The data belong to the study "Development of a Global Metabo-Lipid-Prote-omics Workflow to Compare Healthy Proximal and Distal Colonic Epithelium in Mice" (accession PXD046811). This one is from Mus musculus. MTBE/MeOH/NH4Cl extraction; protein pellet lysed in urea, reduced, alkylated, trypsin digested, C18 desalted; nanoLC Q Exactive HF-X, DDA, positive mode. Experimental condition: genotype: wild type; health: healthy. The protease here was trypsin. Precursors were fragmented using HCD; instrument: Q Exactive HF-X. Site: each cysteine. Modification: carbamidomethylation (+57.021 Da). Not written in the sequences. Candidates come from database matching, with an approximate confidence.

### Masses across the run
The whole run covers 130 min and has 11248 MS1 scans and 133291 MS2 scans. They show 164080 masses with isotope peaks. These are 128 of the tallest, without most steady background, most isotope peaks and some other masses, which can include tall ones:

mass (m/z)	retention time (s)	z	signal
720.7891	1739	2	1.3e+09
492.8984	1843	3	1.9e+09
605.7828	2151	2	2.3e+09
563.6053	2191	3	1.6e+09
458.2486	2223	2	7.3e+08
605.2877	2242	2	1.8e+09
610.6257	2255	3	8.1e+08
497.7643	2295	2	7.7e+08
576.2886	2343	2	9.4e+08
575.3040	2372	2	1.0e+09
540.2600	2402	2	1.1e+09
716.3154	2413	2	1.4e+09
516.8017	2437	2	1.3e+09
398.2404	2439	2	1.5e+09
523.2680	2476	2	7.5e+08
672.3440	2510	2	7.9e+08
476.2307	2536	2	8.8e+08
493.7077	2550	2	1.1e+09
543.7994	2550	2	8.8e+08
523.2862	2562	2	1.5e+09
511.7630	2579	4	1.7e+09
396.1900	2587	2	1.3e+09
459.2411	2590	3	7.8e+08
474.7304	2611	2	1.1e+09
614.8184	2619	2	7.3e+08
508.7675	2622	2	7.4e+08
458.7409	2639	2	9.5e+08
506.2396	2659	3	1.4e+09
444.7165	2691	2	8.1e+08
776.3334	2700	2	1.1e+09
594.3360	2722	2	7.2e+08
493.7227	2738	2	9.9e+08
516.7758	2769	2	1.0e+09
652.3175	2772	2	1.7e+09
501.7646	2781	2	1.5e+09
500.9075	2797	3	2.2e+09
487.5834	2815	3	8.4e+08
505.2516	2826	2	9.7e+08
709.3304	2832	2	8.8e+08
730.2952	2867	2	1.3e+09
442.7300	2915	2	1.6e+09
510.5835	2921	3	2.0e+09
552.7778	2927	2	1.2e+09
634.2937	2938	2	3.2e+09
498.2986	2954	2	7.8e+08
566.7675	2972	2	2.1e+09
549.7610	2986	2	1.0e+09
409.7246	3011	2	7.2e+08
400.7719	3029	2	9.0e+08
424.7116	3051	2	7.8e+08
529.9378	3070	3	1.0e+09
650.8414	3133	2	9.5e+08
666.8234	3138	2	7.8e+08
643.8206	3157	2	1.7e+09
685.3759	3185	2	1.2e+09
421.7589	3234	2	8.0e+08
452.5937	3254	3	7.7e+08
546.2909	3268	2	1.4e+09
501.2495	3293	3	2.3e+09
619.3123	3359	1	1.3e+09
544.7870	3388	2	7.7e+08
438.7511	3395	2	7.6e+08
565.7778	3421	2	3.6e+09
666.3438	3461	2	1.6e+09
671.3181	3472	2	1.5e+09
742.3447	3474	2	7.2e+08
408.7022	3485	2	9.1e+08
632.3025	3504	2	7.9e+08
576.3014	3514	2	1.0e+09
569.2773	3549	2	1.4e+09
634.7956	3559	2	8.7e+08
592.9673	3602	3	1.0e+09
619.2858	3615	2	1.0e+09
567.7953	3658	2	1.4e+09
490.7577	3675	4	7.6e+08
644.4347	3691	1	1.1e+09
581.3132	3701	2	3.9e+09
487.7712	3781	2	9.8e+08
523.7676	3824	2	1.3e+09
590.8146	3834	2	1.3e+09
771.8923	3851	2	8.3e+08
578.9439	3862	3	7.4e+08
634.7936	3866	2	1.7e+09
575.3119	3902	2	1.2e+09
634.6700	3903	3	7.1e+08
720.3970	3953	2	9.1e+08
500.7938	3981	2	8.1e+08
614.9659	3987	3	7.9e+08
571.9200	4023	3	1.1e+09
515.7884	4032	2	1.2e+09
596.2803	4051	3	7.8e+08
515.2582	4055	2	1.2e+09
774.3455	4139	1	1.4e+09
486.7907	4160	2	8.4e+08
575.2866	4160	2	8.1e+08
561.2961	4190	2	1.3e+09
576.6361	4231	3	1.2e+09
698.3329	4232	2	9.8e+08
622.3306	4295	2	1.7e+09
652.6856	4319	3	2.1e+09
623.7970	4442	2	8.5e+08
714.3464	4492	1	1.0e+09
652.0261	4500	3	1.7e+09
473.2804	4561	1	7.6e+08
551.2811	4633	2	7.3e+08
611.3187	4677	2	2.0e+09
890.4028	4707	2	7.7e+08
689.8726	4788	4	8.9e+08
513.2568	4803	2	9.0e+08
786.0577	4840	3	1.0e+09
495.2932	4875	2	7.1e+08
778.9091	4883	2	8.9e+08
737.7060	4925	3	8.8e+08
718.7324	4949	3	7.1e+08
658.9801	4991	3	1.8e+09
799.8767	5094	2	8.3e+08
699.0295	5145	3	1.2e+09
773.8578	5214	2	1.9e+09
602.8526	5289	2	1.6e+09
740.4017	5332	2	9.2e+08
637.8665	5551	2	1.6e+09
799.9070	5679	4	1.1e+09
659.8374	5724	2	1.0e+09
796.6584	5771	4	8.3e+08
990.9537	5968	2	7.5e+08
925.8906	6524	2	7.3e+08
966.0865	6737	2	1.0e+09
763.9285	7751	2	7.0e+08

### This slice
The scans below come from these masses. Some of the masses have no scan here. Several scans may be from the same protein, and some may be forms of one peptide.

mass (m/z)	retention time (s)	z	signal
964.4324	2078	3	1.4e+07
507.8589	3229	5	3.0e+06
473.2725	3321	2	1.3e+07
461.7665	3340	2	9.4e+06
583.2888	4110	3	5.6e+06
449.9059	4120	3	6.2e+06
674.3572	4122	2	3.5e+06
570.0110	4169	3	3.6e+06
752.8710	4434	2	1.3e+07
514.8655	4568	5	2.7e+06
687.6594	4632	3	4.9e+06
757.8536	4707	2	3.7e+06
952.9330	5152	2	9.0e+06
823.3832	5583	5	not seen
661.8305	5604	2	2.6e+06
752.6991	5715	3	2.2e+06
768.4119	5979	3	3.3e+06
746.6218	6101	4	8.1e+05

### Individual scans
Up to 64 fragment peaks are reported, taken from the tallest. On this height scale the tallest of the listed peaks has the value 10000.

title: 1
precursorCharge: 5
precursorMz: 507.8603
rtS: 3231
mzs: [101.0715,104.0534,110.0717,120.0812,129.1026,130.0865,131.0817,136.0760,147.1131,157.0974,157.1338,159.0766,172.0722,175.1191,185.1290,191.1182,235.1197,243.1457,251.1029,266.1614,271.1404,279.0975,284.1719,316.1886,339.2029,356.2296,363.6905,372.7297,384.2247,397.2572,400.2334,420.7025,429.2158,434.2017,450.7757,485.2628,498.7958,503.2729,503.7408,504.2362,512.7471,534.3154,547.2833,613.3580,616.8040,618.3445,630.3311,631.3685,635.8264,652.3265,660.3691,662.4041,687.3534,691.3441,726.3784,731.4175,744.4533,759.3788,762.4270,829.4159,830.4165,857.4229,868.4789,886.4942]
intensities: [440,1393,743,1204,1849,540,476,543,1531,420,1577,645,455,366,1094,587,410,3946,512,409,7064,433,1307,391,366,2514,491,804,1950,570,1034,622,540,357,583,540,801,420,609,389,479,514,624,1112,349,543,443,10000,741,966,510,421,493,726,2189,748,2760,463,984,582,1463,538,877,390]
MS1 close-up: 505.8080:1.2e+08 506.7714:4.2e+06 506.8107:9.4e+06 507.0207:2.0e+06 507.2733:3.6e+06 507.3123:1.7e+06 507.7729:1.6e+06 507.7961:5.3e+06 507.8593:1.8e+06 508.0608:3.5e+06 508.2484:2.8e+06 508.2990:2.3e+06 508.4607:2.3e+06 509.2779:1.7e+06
Interpretation: KPFHTDNPSIQGQWHPFTNKR
ID confidence: 90%
Other possibilities: n/a
Protein: Large ribosomal subunit protein mL43 (Mrpl43, Q5RL20)
Peak assignments: y1 at 175.1191 | y6 at 762.4270 | y10 2+ at 635.8264 | b7 2+ at 420.7025 | b9 2+ at 512.7471 | y3-NH3 at 400.2334 | y11-NH3 2+ at 691.3441 | b9-H2O 2+ at 503.7408 | b9-NH3 2+ at 504.2362 | imm. Q at 101.0715 | imm. H at 110.0717 | imm. F at 120.0812

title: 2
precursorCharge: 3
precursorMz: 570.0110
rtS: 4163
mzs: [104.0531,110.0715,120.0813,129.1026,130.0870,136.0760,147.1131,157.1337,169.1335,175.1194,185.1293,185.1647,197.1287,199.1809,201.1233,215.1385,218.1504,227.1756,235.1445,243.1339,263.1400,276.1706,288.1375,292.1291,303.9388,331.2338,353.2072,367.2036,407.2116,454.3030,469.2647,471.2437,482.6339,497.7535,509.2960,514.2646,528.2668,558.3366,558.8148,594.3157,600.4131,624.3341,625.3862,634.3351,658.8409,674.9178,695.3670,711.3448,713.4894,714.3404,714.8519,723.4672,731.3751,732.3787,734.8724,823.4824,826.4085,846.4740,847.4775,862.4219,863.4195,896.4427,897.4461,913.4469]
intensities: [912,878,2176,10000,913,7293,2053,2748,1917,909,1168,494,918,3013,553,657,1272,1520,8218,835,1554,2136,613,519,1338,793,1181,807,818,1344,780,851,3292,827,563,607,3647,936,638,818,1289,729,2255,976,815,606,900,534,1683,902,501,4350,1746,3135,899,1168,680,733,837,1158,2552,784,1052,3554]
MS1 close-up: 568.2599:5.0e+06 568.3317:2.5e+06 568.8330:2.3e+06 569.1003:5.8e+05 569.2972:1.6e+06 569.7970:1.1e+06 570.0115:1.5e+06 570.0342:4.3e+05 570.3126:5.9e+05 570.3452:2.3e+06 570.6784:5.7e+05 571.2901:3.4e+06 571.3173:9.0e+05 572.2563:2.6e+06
Interpretation: YVPVKGDHVIGIVIAK
ID confidence: 99%
Other possibilities: n/a
Protein: Exosome complex component RRP40 (Exosc3, Q7TQK4)
Peak assignments: y1 at 147.1131 | y2 at 218.1504 | y3 at 331.2338 | y6 at 600.4131 | y7 at 713.4894 | y12 2+ at 625.3862 | y13 2+ at 674.9178 | y14 3+ at 482.6339 | b2 at 263.1400 | y1-H2O at 129.1026 | y1-NH3 at 130.0870 | y2-NH3 at 201.1233 | a2 at 235.1445 | internal-PVKGDH at 634.3351 | imm. H at 110.0715 | imm. Y at 136.0760

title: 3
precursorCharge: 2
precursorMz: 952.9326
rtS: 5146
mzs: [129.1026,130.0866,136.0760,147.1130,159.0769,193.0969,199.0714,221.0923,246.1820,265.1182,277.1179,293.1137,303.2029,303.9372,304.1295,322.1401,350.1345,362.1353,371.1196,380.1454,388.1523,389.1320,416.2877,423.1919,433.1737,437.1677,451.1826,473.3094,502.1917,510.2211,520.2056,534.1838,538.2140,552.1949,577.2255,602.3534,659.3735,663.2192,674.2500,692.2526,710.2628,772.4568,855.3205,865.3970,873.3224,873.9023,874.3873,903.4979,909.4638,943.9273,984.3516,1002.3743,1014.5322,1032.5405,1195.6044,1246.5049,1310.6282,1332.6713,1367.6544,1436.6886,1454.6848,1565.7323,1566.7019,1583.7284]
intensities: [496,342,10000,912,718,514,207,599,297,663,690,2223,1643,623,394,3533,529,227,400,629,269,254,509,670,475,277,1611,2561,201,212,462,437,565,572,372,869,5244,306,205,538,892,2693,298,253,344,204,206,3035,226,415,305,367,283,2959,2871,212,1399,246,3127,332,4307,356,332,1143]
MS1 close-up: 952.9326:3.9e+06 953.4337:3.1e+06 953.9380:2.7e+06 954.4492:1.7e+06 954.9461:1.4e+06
Interpretation: TGYESGDYEMLGEGLGVK
ID confidence: 99%
Other possibilities: n/a
Protein: Dynactin subunit 2 (Dctn2, Q99KJ8)
Peak assignments: y1 at 147.1130 | y2 at 246.1820 | y3 at 303.2029 | y4 at 416.2877 | y5 at 473.3094 | y6 at 602.3534 | y7 at 659.3735 | y8 at 772.4568 | y9 at 903.4979 | y10 at 1032.5405 | y11 at 1195.6044 | y12 at 1310.6282 | y13 at 1367.6544 | y14 at 1454.6848 | y15 at 1583.7284 | y16 2+ at 873.9023 | b2 at 159.0769 | b3 at 322.1401 | b4 at 451.1826 | b5 at 538.2140 | b7 at 710.2628 | b8 at 873.3224 | b9 at 1002.3743 | b11 at 1246.5049 | y1-H2O at 129.1026 | y1-NH3 at 130.0866 | y10-H2O at 1014.5322 | y15-NH3 at 1566.7019 | b3-H2O at 304.1295 | b4-H2O at 433.1737 | b5-H2O at 520.2056 | b6-H2O at 577.2255 | b7-H2O at 692.2526 | b8-H2O at 855.3205 | b9-H2O at 984.3516 | a5 at 510.2211 | prec-H2O 2+ at 943.9273 | internal-GY-CO at 193.0969 | internal-GY at 221.0923 | internal-YE-CO at 265.1182 | internal-YE at 293.1137 | internal-GYE at 350.1345 | internal-YES-H2O at 362.1353 | internal-YES at 380.1454 | internal-ESGD at 389.1320 | internal-GYES at 437.1677 | imm. Y at 136.0760

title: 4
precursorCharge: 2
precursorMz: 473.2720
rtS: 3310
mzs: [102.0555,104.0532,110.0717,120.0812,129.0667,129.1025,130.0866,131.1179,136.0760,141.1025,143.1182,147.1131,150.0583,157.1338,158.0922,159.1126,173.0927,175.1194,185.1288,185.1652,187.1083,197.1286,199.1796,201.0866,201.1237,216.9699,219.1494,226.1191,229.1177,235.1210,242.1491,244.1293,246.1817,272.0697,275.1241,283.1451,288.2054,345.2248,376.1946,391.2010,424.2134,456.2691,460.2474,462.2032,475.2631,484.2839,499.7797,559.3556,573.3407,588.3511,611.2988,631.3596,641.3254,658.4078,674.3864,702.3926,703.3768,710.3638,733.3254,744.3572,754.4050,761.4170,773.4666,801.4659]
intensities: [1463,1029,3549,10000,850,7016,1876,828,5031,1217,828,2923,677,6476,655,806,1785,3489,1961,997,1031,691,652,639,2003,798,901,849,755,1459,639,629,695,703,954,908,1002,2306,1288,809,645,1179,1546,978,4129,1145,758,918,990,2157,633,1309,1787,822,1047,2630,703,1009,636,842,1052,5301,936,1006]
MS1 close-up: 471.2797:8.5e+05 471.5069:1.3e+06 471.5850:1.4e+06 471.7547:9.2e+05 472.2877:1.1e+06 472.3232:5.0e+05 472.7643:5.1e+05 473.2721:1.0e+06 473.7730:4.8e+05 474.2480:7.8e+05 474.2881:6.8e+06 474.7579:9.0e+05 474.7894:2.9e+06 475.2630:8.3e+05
Interpretation: TALEREVK
ID confidence: 30%
Other possibilities: n/a
Protein: Coiled-coil domain containing 170 (Ccdc170, D3YXL0), if the peptide is right
Peak assignments: y1 at 147.1131 | y2 at 246.1817 | y6 at 773.4666 | b2 at 173.0927 | y1-H2O at 129.1025 | y1-NH3 at 130.0866 | imm. E at 102.0555

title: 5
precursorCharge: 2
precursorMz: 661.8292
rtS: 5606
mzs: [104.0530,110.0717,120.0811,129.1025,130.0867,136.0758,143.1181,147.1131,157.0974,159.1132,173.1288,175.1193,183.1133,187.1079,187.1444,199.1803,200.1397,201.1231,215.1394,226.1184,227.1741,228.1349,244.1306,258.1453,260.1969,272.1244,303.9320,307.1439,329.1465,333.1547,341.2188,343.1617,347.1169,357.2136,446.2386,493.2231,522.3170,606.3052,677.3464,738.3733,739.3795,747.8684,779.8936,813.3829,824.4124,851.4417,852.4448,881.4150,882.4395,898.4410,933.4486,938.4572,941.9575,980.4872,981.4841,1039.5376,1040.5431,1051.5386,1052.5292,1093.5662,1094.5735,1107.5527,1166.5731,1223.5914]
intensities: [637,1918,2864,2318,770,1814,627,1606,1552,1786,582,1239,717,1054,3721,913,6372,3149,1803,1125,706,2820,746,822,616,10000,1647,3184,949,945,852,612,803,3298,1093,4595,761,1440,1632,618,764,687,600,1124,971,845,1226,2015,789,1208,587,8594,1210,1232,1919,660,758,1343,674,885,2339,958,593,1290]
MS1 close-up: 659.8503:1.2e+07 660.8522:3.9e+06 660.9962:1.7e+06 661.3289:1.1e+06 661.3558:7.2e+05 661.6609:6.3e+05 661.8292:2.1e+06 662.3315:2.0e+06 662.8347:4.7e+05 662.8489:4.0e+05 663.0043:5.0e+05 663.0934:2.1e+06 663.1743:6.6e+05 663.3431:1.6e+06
Interpretation: VGDIGGFAIWCK
ID confidence: 90%
Other possibilities: n/a
Protein: Multivesicular body subunit 12A (Mvb12a, Q78HU3)
Peak assignments: y1 at 147.1131 | y2 at 307.1439 | y3 at 493.2231 | y4 at 606.3052 | y5 at 677.3464 | y6 at 824.4124 | y8 at 938.4572 | y9 at 1051.5386 | y10 at 1166.5731 | y11 at 1223.5914 | b2 at 157.0974 | b3 at 272.1244 | y1-NH3 at 130.0867 | a2 at 129.1025 | a3 at 244.1306 | internal-IGG at 228.1349 | internal-GGFA at 333.1547 | internal-GDIG at 343.1617 | internal-WC at 347.1169 | imm. F at 120.0811

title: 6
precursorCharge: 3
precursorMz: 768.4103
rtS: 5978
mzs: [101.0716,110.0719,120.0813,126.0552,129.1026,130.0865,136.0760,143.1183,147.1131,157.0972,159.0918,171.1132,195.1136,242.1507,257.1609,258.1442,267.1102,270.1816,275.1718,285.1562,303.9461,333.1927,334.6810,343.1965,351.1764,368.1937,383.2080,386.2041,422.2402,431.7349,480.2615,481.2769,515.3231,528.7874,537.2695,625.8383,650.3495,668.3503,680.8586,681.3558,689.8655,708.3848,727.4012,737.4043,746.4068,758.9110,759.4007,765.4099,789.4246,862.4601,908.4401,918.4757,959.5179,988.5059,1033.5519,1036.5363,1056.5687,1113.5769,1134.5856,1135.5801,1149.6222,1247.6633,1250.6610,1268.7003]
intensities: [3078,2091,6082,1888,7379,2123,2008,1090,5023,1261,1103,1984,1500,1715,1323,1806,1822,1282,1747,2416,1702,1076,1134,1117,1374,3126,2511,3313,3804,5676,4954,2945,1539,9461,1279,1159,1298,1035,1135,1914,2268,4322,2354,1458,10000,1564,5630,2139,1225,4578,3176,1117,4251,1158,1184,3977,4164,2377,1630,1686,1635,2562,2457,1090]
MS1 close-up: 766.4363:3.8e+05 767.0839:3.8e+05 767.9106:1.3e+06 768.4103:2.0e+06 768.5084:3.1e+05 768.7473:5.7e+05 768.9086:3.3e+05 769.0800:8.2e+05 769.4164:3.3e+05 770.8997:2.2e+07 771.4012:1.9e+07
Interpretation: VHNPFLPTPMLPPPPPPPMAR
ID confidence: 90%
Other possibilities: n/a
Protein: Nuclear factor 1 A-type (Nfia, Q02780)
Peak assignments: y6 at 668.3503 | y6 2+ at 334.6810 | y7 at 765.4099 | y7 2+ at 383.2080 | y8 at 862.4601 | y8 2+ at 431.7349 | y9 at 959.5179 | y9 2+ at 480.2615 | y10 at 1056.5687 | y10 2+ at 528.7874 | b3 at 351.1764 | b6 at 708.3848 | b10 at 1134.5856 | b11 at 1247.6633 | y15-H2O 2+ at 789.4246 | imm. H at 110.0719 | imm. F at 120.0813
Probable second peptide in the scan: VAVMFNFPDPATVK [z=2] - y1 at 147.1131 | b2 at 171.1132 | b3 at 270.1816 | y5 at 515.3231 | y7 at 727.4012 | y9 at 988.5059 | y10 at 1135.5801

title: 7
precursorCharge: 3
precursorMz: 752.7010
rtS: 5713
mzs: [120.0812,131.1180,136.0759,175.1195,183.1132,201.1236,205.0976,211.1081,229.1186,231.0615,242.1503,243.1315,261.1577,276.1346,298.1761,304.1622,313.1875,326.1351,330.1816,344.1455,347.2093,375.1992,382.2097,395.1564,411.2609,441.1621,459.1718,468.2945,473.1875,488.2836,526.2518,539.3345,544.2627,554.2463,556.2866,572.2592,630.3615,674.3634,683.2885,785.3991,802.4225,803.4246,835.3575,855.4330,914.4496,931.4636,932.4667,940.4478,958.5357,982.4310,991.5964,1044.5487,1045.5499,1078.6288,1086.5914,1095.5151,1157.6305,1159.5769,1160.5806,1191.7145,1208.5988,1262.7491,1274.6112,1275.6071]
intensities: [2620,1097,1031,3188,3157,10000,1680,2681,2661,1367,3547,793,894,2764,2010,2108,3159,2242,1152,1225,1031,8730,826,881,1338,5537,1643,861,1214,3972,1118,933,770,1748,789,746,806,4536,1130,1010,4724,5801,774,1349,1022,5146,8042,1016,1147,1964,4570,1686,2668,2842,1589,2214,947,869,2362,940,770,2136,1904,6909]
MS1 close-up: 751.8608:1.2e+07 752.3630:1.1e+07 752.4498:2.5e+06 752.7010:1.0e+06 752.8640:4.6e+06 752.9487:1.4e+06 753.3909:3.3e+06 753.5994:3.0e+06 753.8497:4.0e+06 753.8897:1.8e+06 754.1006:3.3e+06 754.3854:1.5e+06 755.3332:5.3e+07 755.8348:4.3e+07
Interpretation: no reliable match
Part of the spectrum fits: LQALSPELLAPVPR [z=2] - y1 at 175.1195 | b2 at 242.1503 | b3 at 313.1875 | y4 at 468.2945 | y9 at 991.5964 | y10 at 1078.6288 | y11 at 1191.7145 | y12 at 1262.7491

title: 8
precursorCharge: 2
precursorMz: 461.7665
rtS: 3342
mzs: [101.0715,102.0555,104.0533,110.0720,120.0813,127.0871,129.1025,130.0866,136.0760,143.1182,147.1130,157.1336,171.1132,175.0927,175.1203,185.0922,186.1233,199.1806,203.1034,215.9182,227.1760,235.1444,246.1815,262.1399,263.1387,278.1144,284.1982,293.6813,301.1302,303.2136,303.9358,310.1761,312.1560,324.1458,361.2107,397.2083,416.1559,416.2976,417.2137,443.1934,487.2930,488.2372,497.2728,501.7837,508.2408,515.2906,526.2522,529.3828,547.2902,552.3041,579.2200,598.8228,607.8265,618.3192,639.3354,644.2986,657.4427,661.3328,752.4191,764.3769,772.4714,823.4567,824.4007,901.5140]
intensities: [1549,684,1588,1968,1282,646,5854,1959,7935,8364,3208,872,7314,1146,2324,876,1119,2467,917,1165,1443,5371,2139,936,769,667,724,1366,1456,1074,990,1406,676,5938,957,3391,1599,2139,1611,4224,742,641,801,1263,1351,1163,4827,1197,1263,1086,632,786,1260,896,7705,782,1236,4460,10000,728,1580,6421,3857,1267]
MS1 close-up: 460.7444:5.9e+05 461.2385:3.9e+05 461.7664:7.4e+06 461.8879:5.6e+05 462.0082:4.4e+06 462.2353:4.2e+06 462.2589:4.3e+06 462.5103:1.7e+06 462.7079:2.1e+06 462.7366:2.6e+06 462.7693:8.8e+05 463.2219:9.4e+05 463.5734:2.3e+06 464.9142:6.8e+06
Interpretation: VAIIESYK
ID confidence: 99%
Other possibilities: n/a
Protein: Platelet glycoprotein 4 (Cd36, Q08857)
Peak assignments: y1 at 147.1130 | y2 at 310.1761 | y3 at 397.2083 | y4 at 526.2522 | y5 at 639.3354 | y6 at 752.4191 | y7 at 823.4567 | b2 at 171.1132 | b3 at 284.1982 | y1-H2O at 129.1025 | y1-NH3 at 130.0866 | y4-H2O at 508.2408 | a2 at 143.1182 | internal-II-CO at 199.1806 | internal-II at 227.1760 | imm. E at 102.0555 | imm. Y at 136.0760
Probable second peptide in the scan: VGKETVQTTEDQILKR [z=4] - y1 at 175.1203 | y2 at 303.2136 | y3 at 416.2976 | y4 at 529.3828 | y5 at 657.4427 | y6 at 772.4714 | y7 at 901.5140

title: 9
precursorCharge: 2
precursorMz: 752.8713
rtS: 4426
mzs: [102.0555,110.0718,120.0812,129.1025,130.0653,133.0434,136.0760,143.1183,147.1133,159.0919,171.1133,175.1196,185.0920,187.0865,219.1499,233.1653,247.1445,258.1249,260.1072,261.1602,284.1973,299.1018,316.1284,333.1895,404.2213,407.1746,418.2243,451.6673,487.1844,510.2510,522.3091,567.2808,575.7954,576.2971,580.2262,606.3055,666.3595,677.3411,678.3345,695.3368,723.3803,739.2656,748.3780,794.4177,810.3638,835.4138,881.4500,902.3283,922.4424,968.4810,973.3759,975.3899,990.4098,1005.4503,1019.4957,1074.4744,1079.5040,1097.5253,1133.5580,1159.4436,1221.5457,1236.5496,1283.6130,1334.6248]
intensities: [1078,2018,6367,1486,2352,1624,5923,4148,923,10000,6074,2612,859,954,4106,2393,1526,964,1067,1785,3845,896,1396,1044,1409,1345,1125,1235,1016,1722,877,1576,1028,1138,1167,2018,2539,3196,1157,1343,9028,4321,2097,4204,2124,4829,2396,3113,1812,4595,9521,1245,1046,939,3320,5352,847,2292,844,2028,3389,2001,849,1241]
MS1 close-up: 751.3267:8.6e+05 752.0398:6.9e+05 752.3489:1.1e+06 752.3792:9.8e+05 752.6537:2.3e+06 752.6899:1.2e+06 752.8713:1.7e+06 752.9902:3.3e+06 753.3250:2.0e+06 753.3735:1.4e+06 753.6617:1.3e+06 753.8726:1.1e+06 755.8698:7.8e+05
Interpretation: AVLFTYDQYQEK
ID confidence: 99%
Other possibilities: n/a
Protein: Adiponectin (Adipoq, Q60994)
Peak assignments: y1 at 147.1133 | y4 at 567.2808 | y5 at 695.3368 | y6 at 810.3638 | y8 at 1074.4744 | y9 at 1221.5457 | y10 at 1334.6248 | b2 at 171.1133 | b3 at 284.1973 | y1-H2O at 129.1025 | a2 at 143.1183 | imm. E at 102.0555 | imm. F at 120.0812 | imm. Y at 136.0760
Probable second peptide in the scan: VFCVSSHGTFNPSSAACLASR [z=3] - y1 at 175.1196 | b2 at 247.1445 | y3 at 333.1895 | b3 at 407.1746 | y5 at 606.3055 | y6 at 677.3411 | y7 at 748.3780 | y8 at 835.4138 | y9 at 922.4424 | y10 at 1019.4957 | b11 at 1236.5496

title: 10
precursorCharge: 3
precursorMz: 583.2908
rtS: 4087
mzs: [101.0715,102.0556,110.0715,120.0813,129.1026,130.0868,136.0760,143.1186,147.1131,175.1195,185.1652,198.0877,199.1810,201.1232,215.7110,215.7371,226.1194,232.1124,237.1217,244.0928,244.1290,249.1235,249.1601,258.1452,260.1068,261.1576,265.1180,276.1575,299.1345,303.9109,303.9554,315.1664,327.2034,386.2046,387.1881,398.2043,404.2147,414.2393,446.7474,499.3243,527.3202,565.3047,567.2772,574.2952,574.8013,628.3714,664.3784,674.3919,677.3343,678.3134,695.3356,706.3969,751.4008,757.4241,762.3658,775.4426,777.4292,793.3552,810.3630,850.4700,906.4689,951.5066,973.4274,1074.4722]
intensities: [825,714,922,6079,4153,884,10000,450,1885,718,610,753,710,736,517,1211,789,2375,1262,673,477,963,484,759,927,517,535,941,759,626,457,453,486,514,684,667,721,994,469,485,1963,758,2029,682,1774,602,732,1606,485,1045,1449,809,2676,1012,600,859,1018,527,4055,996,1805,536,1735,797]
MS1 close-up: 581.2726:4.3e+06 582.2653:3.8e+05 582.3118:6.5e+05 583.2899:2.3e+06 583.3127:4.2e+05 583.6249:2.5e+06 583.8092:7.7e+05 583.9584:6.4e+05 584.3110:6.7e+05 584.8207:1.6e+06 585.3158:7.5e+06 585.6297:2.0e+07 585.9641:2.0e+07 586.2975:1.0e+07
Against scan 9, this peptide measures about 243.12 Da heavier. The peaks in common include scan 9's y1, y4, y5, y6 and y8. Shifted by that mass: scan 9's b2 to 414.2393 (b4 here), b3 to 527.3202 (b5 here).
Interpretation: DKAVLFTYDQYQEK
ID confidence: 99%
Other possibilities: n/a
Protein: Adiponectin (Adipoq, Q60994)
Peak assignments: y1 at 147.1131 | y2 at 276.1575 | y3 at 404.2147 | y4 at 567.2772 | y5 at 695.3356 | y6 at 810.3630 | y7 at 973.4274 | y8 at 1074.4722 | b2 at 244.1290 | b3 at 315.1664 | b4 at 414.2393 | b5 at 527.3202 | b6 at 674.3919 | b7 at 775.4426 | y1-H2O at 129.1026 | y1-NH3 at 130.0868 | y2-H2O at 258.1452 | y3-H2O at 386.2046 | y3-NH3 at 387.1881 | y5-H2O at 677.3343 | y5-NH3 at 678.3134 | b2-H2O at 226.1194 | b7-H2O at 757.4241 | a5 at 499.3243 | internal-TY-CO at 237.1217 | internal-DQ at 244.0928 | internal-FT at 249.1235 | internal-LF at 261.1576 | internal-TY at 265.1180 | imm. Q at 101.0715 | imm. E at 102.0556 | imm. F at 120.0813 | imm. Y at 136.0760

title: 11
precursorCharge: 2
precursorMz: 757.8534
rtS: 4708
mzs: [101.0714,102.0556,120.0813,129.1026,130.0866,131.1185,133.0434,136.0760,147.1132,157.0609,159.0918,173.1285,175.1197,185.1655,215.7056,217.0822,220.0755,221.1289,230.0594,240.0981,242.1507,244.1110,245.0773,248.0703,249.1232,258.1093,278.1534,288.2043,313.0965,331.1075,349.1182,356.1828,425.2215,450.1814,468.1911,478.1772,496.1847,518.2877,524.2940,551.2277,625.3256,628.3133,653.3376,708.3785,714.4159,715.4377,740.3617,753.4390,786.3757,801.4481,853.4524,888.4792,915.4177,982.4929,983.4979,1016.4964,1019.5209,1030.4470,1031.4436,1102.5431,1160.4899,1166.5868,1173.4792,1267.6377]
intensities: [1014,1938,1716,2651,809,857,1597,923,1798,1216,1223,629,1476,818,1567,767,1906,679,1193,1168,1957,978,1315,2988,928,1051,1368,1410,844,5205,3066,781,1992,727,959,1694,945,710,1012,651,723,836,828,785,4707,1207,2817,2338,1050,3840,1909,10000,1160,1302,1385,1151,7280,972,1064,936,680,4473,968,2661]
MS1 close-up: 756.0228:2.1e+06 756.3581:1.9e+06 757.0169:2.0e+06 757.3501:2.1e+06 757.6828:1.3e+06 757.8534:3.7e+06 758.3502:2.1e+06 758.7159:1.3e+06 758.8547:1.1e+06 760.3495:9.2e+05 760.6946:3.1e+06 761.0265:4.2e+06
Interpretation: CSTFMSSPVTELR
ID confidence: 99%
Other possibilities: n/a
Protein: Oxygen-dependent coproporphyrinogen-III oxidase, mitochondrial (Cpox, P36552)
Peak assignments: y1 at 175.1197 | y2 at 288.2043 | y6 at 714.4159 | y7 at 801.4481 | y8 at 888.4792 | y9 at 1019.5209 | y10 at 1166.5868 | y11 at 1267.6377 | b2 at 248.0703 | b3 at 349.1182 | b4 at 496.1847 | b2-H2O at 230.0594 | b3-H2O at 331.1075 | b4-H2O at 478.1772 | a1 at 133.0434 | a2 at 220.0755 | a4 at 468.1911 | internal-TF-CO at 221.1289 | internal-TF at 249.1232 | imm. E at 102.0556 | imm. F at 120.0813
Probable second peptide in the scan: KQQNESAEDEQELSEVFMK [z=3] - y1 at 147.1132 | y2 at 278.1534 | y3 at 425.2215 | y4 at 524.2940 | y5 at 653.3376 | y6 at 740.3617 | b7 at 786.3757 | y7 at 853.4524 | b8 at 915.4177 | y8 at 982.4929 | b9 at 1030.4470

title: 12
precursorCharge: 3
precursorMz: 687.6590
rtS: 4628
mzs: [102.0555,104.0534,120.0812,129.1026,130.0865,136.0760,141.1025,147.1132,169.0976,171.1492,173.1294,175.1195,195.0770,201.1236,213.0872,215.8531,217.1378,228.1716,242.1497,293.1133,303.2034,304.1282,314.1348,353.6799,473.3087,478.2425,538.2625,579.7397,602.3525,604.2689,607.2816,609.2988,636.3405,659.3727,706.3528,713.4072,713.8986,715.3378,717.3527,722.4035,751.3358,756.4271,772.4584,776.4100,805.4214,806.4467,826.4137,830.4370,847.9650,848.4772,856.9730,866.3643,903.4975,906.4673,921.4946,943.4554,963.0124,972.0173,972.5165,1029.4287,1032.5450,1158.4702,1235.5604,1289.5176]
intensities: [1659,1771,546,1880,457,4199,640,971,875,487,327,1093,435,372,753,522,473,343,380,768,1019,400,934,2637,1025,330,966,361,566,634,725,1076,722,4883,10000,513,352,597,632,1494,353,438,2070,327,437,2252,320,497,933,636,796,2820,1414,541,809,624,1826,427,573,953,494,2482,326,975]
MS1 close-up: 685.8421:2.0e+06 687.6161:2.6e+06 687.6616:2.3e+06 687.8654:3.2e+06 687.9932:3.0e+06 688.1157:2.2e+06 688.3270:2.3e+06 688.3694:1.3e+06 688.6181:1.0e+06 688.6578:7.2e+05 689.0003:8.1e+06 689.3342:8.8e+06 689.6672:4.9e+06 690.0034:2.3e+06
Relative to scan 3, this peptide measures about 156.10 Da heavier. The peaks in common include scan 3's y1, y3, y5, y6, y7, y8, y9 and y10. Moved by the same mass: that scan's b3 to 478.2425 (b4 here), b4 to 607.2816 (b5 here), b7 to 866.3643 (b8 here), b8 to 1029.4287 (b9 here), b9 to 1158.4702 (b10 here).
Interpretation: RTGYESGDYEMLGEGLGVK
ID confidence: 99%
Other possibilities: n/a
Protein: Dynactin subunit 2 (Dctn2, Q99KJ8)
Peak assignments: y1 at 147.1132 | y3 at 303.2034 | y5 at 473.3087 | y6 at 602.3525 | y7 at 659.3727 | y8 at 772.4584 | y9 at 903.4975 | y10 at 1032.5450 | b4 at 478.2425 | b5 at 607.2816 | b7 at 751.3358 | b8 at 866.3643 | b9 at 1029.4287 | b10 at 1158.4702 | b10 2+ at 579.7397 | b11 at 1289.5176 | y1-H2O at 129.1026 | y1-NH3 at 130.0865 | y2-H2O at 228.1716 | imm. E at 102.0555 | imm. M at 104.0534 | imm. Y at 136.0760

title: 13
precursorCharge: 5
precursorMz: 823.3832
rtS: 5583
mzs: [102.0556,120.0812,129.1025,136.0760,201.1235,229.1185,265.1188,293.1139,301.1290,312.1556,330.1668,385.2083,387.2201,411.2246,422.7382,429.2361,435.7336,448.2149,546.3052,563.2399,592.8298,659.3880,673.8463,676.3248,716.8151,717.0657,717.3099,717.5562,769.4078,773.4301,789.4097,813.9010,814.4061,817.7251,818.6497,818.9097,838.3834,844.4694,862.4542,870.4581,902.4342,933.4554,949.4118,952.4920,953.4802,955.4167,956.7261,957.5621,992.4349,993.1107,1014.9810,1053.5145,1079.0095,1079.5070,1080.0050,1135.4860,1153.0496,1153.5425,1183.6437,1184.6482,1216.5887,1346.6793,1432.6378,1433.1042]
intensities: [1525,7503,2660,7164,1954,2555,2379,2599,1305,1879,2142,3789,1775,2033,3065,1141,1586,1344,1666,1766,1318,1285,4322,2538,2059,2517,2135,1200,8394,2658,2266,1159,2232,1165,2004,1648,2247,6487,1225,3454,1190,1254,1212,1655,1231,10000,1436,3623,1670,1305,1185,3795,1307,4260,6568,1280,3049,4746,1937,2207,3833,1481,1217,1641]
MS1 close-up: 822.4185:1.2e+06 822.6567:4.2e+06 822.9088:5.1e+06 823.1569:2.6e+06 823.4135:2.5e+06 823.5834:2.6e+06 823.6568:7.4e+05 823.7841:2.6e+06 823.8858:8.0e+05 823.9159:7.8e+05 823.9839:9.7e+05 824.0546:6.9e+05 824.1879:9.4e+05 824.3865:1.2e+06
Interpretation: RFEIINAIYEPTEEECEWKPDEEDEVSEELKEK
ID confidence: 90%
Other possibilities: n/a
Protein: Nucleosome assembly protein 1-like 1 (Nap1l1, P28656)
Peak assignments: y7 at 862.4542 | y14 2+ at 838.3834 | y15 2+ at 902.4342 | y23 3+ at 955.4167 | b4 at 546.3052 | b5 at 659.3880 | b6 at 773.4301 | b6 2+ at 387.2201 | b7 at 844.4694 | b7 2+ at 422.7382 | b8 at 957.5621 | y1-H2O at 129.1025 | imm. E at 102.0556 | imm. F at 120.0812 | imm. Y at 136.0760

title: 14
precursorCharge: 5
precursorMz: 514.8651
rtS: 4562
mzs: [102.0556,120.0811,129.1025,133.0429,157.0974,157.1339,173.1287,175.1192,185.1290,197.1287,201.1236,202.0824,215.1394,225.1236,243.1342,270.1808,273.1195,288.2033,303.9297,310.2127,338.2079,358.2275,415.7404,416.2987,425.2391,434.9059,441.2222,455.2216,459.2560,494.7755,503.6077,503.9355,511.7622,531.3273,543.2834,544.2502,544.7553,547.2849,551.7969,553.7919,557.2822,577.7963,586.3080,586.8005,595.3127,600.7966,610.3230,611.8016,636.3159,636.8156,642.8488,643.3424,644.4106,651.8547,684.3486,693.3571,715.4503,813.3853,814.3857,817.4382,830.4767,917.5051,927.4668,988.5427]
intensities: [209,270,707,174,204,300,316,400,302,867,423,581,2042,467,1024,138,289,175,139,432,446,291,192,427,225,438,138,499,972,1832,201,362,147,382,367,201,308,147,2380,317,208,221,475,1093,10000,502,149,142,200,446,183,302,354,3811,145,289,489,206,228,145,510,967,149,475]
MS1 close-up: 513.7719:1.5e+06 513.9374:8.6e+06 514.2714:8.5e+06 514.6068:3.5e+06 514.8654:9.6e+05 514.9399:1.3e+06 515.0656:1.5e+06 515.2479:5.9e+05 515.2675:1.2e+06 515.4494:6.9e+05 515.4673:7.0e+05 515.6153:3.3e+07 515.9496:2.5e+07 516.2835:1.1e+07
Interpretation: HRLVNECLAEELPHIHAFEQK
ID confidence: 90%
Other possibilities: n/a
Protein: BolA-like protein 2 (Bola2, Q8BGS2)
Peak assignments: y9 2+ at 553.7919 | y10 2+ at 610.3230 | b7 2+ at 455.2216 | b8 2+ at 511.7622 | b9 2+ at 547.2849 | b10 2+ at 611.8016 | y1-H2O at 129.1025 | imm. E at 102.0556 | imm. F at 120.0811 | imm. C(cam) at 133.0429

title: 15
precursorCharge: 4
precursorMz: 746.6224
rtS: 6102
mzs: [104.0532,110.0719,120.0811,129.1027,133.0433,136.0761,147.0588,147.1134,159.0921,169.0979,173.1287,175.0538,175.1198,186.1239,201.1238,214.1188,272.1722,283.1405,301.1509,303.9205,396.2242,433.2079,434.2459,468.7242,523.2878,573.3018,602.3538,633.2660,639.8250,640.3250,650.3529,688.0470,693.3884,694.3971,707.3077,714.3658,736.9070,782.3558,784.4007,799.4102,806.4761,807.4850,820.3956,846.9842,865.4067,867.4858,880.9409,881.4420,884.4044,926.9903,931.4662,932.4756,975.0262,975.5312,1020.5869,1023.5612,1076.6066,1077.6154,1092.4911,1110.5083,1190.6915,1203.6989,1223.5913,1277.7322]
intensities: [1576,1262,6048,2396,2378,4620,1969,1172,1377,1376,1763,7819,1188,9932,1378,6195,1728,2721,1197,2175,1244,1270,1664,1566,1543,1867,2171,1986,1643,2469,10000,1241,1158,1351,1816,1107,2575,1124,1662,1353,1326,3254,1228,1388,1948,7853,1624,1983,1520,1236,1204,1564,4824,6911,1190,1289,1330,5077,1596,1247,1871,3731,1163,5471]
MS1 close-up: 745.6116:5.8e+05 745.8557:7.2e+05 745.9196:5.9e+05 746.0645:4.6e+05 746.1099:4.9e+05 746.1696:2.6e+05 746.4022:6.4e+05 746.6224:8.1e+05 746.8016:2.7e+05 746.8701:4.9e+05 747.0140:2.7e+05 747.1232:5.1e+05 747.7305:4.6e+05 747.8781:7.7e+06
Interpretation: RTDSIYEASSLYGISAMDGVPFTLHPR
ID confidence: 90%
Other possibilities: n/a
Protein: Multivesicular body subunit 12A (Mvb12a, Q78HU3)
Peak assignments: y1 at 175.1198 | y2 at 272.1722 | y7 at 867.4858 | y7 2+ at 434.2459 | y9 at 1023.5612 | y13 2+ at 714.3658 | y15 2+ at 799.4102 | y16 2+ at 880.9409 | b5 at 573.3018 | b7 at 865.4067 | b7 2+ at 433.2079 | b8 2+ at 468.7242 | b10 at 1110.5083 | b11 at 1223.5913 | b10-H2O at 1092.4911 | imm. M at 104.0532 | imm. H at 110.0719 | imm. F at 120.0811 | imm. Y at 136.0761 | y16 2+ isotope at 881.4420
Probable second peptide in the scan: NVSLGNVLAVAYAAK [z=2] - y1 at 147.1134 | b2 at 214.1188 | b3 at 301.1509 | y5 at 523.2878 | y8 at 806.4761 | y11 at 1076.6066

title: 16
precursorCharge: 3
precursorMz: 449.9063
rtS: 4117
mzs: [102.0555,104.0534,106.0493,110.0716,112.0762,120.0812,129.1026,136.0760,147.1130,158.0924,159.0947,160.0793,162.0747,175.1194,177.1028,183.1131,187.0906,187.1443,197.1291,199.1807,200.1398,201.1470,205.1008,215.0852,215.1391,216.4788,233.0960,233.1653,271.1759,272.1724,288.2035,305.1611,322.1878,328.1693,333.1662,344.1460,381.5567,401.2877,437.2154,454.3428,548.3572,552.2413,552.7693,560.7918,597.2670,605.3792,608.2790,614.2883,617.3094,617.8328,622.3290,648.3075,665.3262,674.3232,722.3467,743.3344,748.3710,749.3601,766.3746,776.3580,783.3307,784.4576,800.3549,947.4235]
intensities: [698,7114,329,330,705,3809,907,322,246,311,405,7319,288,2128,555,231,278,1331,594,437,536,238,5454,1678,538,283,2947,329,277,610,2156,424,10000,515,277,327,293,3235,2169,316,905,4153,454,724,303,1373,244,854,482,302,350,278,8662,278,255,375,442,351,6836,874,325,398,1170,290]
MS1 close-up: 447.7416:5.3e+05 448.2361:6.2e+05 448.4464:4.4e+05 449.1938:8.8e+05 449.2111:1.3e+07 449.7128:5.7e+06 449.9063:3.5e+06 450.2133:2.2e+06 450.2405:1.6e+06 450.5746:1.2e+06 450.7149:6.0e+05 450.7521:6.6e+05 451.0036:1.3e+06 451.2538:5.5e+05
Interpretation: NLRDDEGFIIR
ID confidence: 99%
Other possibilities: n/a
Protein: Unconventional myosin-VI (Myo6, Q64331)
Peak assignments: y1 at 175.1194 | y2 at 288.2035 | y3 at 401.2877 | y3 2+ at 201.1470 | y4 at 548.3572 | y5 at 605.3792 | y9 2+ at 560.7918 | b5 at 614.2883 | b6 at 743.3344 | b7 at 800.3549 | b8 at 947.4235 | y1-NH3 at 158.0924 | y2-NH3 at 271.1759 | b5-NH3 at 597.2670 | b7-NH3 at 783.3307 | a2 at 200.1398 | imm. E at 102.0555 | imm. F at 120.0812

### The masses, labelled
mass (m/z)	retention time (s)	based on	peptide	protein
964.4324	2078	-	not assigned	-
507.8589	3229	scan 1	KPFHTDNPSIQGQWHPFTNKR	Mrpl43
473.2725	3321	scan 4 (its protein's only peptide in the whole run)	TALEREVK (only a guess)	Ccdc170, if the peptide is right (rests on one peptide)
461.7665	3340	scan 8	VAIIESYK	Cd36
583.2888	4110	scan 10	DKAVLFTYDQYQEK	Adipoq
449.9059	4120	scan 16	NLRDDEGFIIR	Myo6
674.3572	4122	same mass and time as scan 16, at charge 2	NLRDDEGFIIR	Myo6
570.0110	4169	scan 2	YVPVKGDHVIGIVIAK	Exosc3
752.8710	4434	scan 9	AVLFTYDQYQEK	Adipoq
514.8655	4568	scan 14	HRLVNECLAEELPHIHAFEQK	Bola2
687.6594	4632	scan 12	RTGYESGDYEMLGEGLGVK	Dctn2
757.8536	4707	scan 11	CSTFMSSPVTELR	Cpox
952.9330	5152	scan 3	TGYESGDYEMLGEGLGVK	Dctn2
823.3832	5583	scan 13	RFEIINAIYEPTEEECEWKPDEEDEVSEELKEK	Nap1l1
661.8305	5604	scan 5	VGDIGGFAIWCK	Mvb12a
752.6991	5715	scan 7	not assigned	-
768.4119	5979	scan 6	VHNPFLPTPMLPPPPPPPMAR	Nfia
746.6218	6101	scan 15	RTDSIYEASSLYGISAMDGVPFTLHPR	Mvb12a

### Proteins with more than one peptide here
- Scans 3 and 12: 2 peptides of Dynactin subunit 2 (Dctn2, Q99KJ8). These scans cover residues 78-96 of its 402 residues.
- Scans 5 and 15: 2 peptides of Multivesicular body subunit 12A (Mvb12a, Q78HU3). These scans cover residues 135-146 and 197-223 of its 271 residues.
- Scans 9 and 10: 2 peptides of Adiponectin (Adipoq, Q60994). These scans cover residues 182-195 of its 247 residues.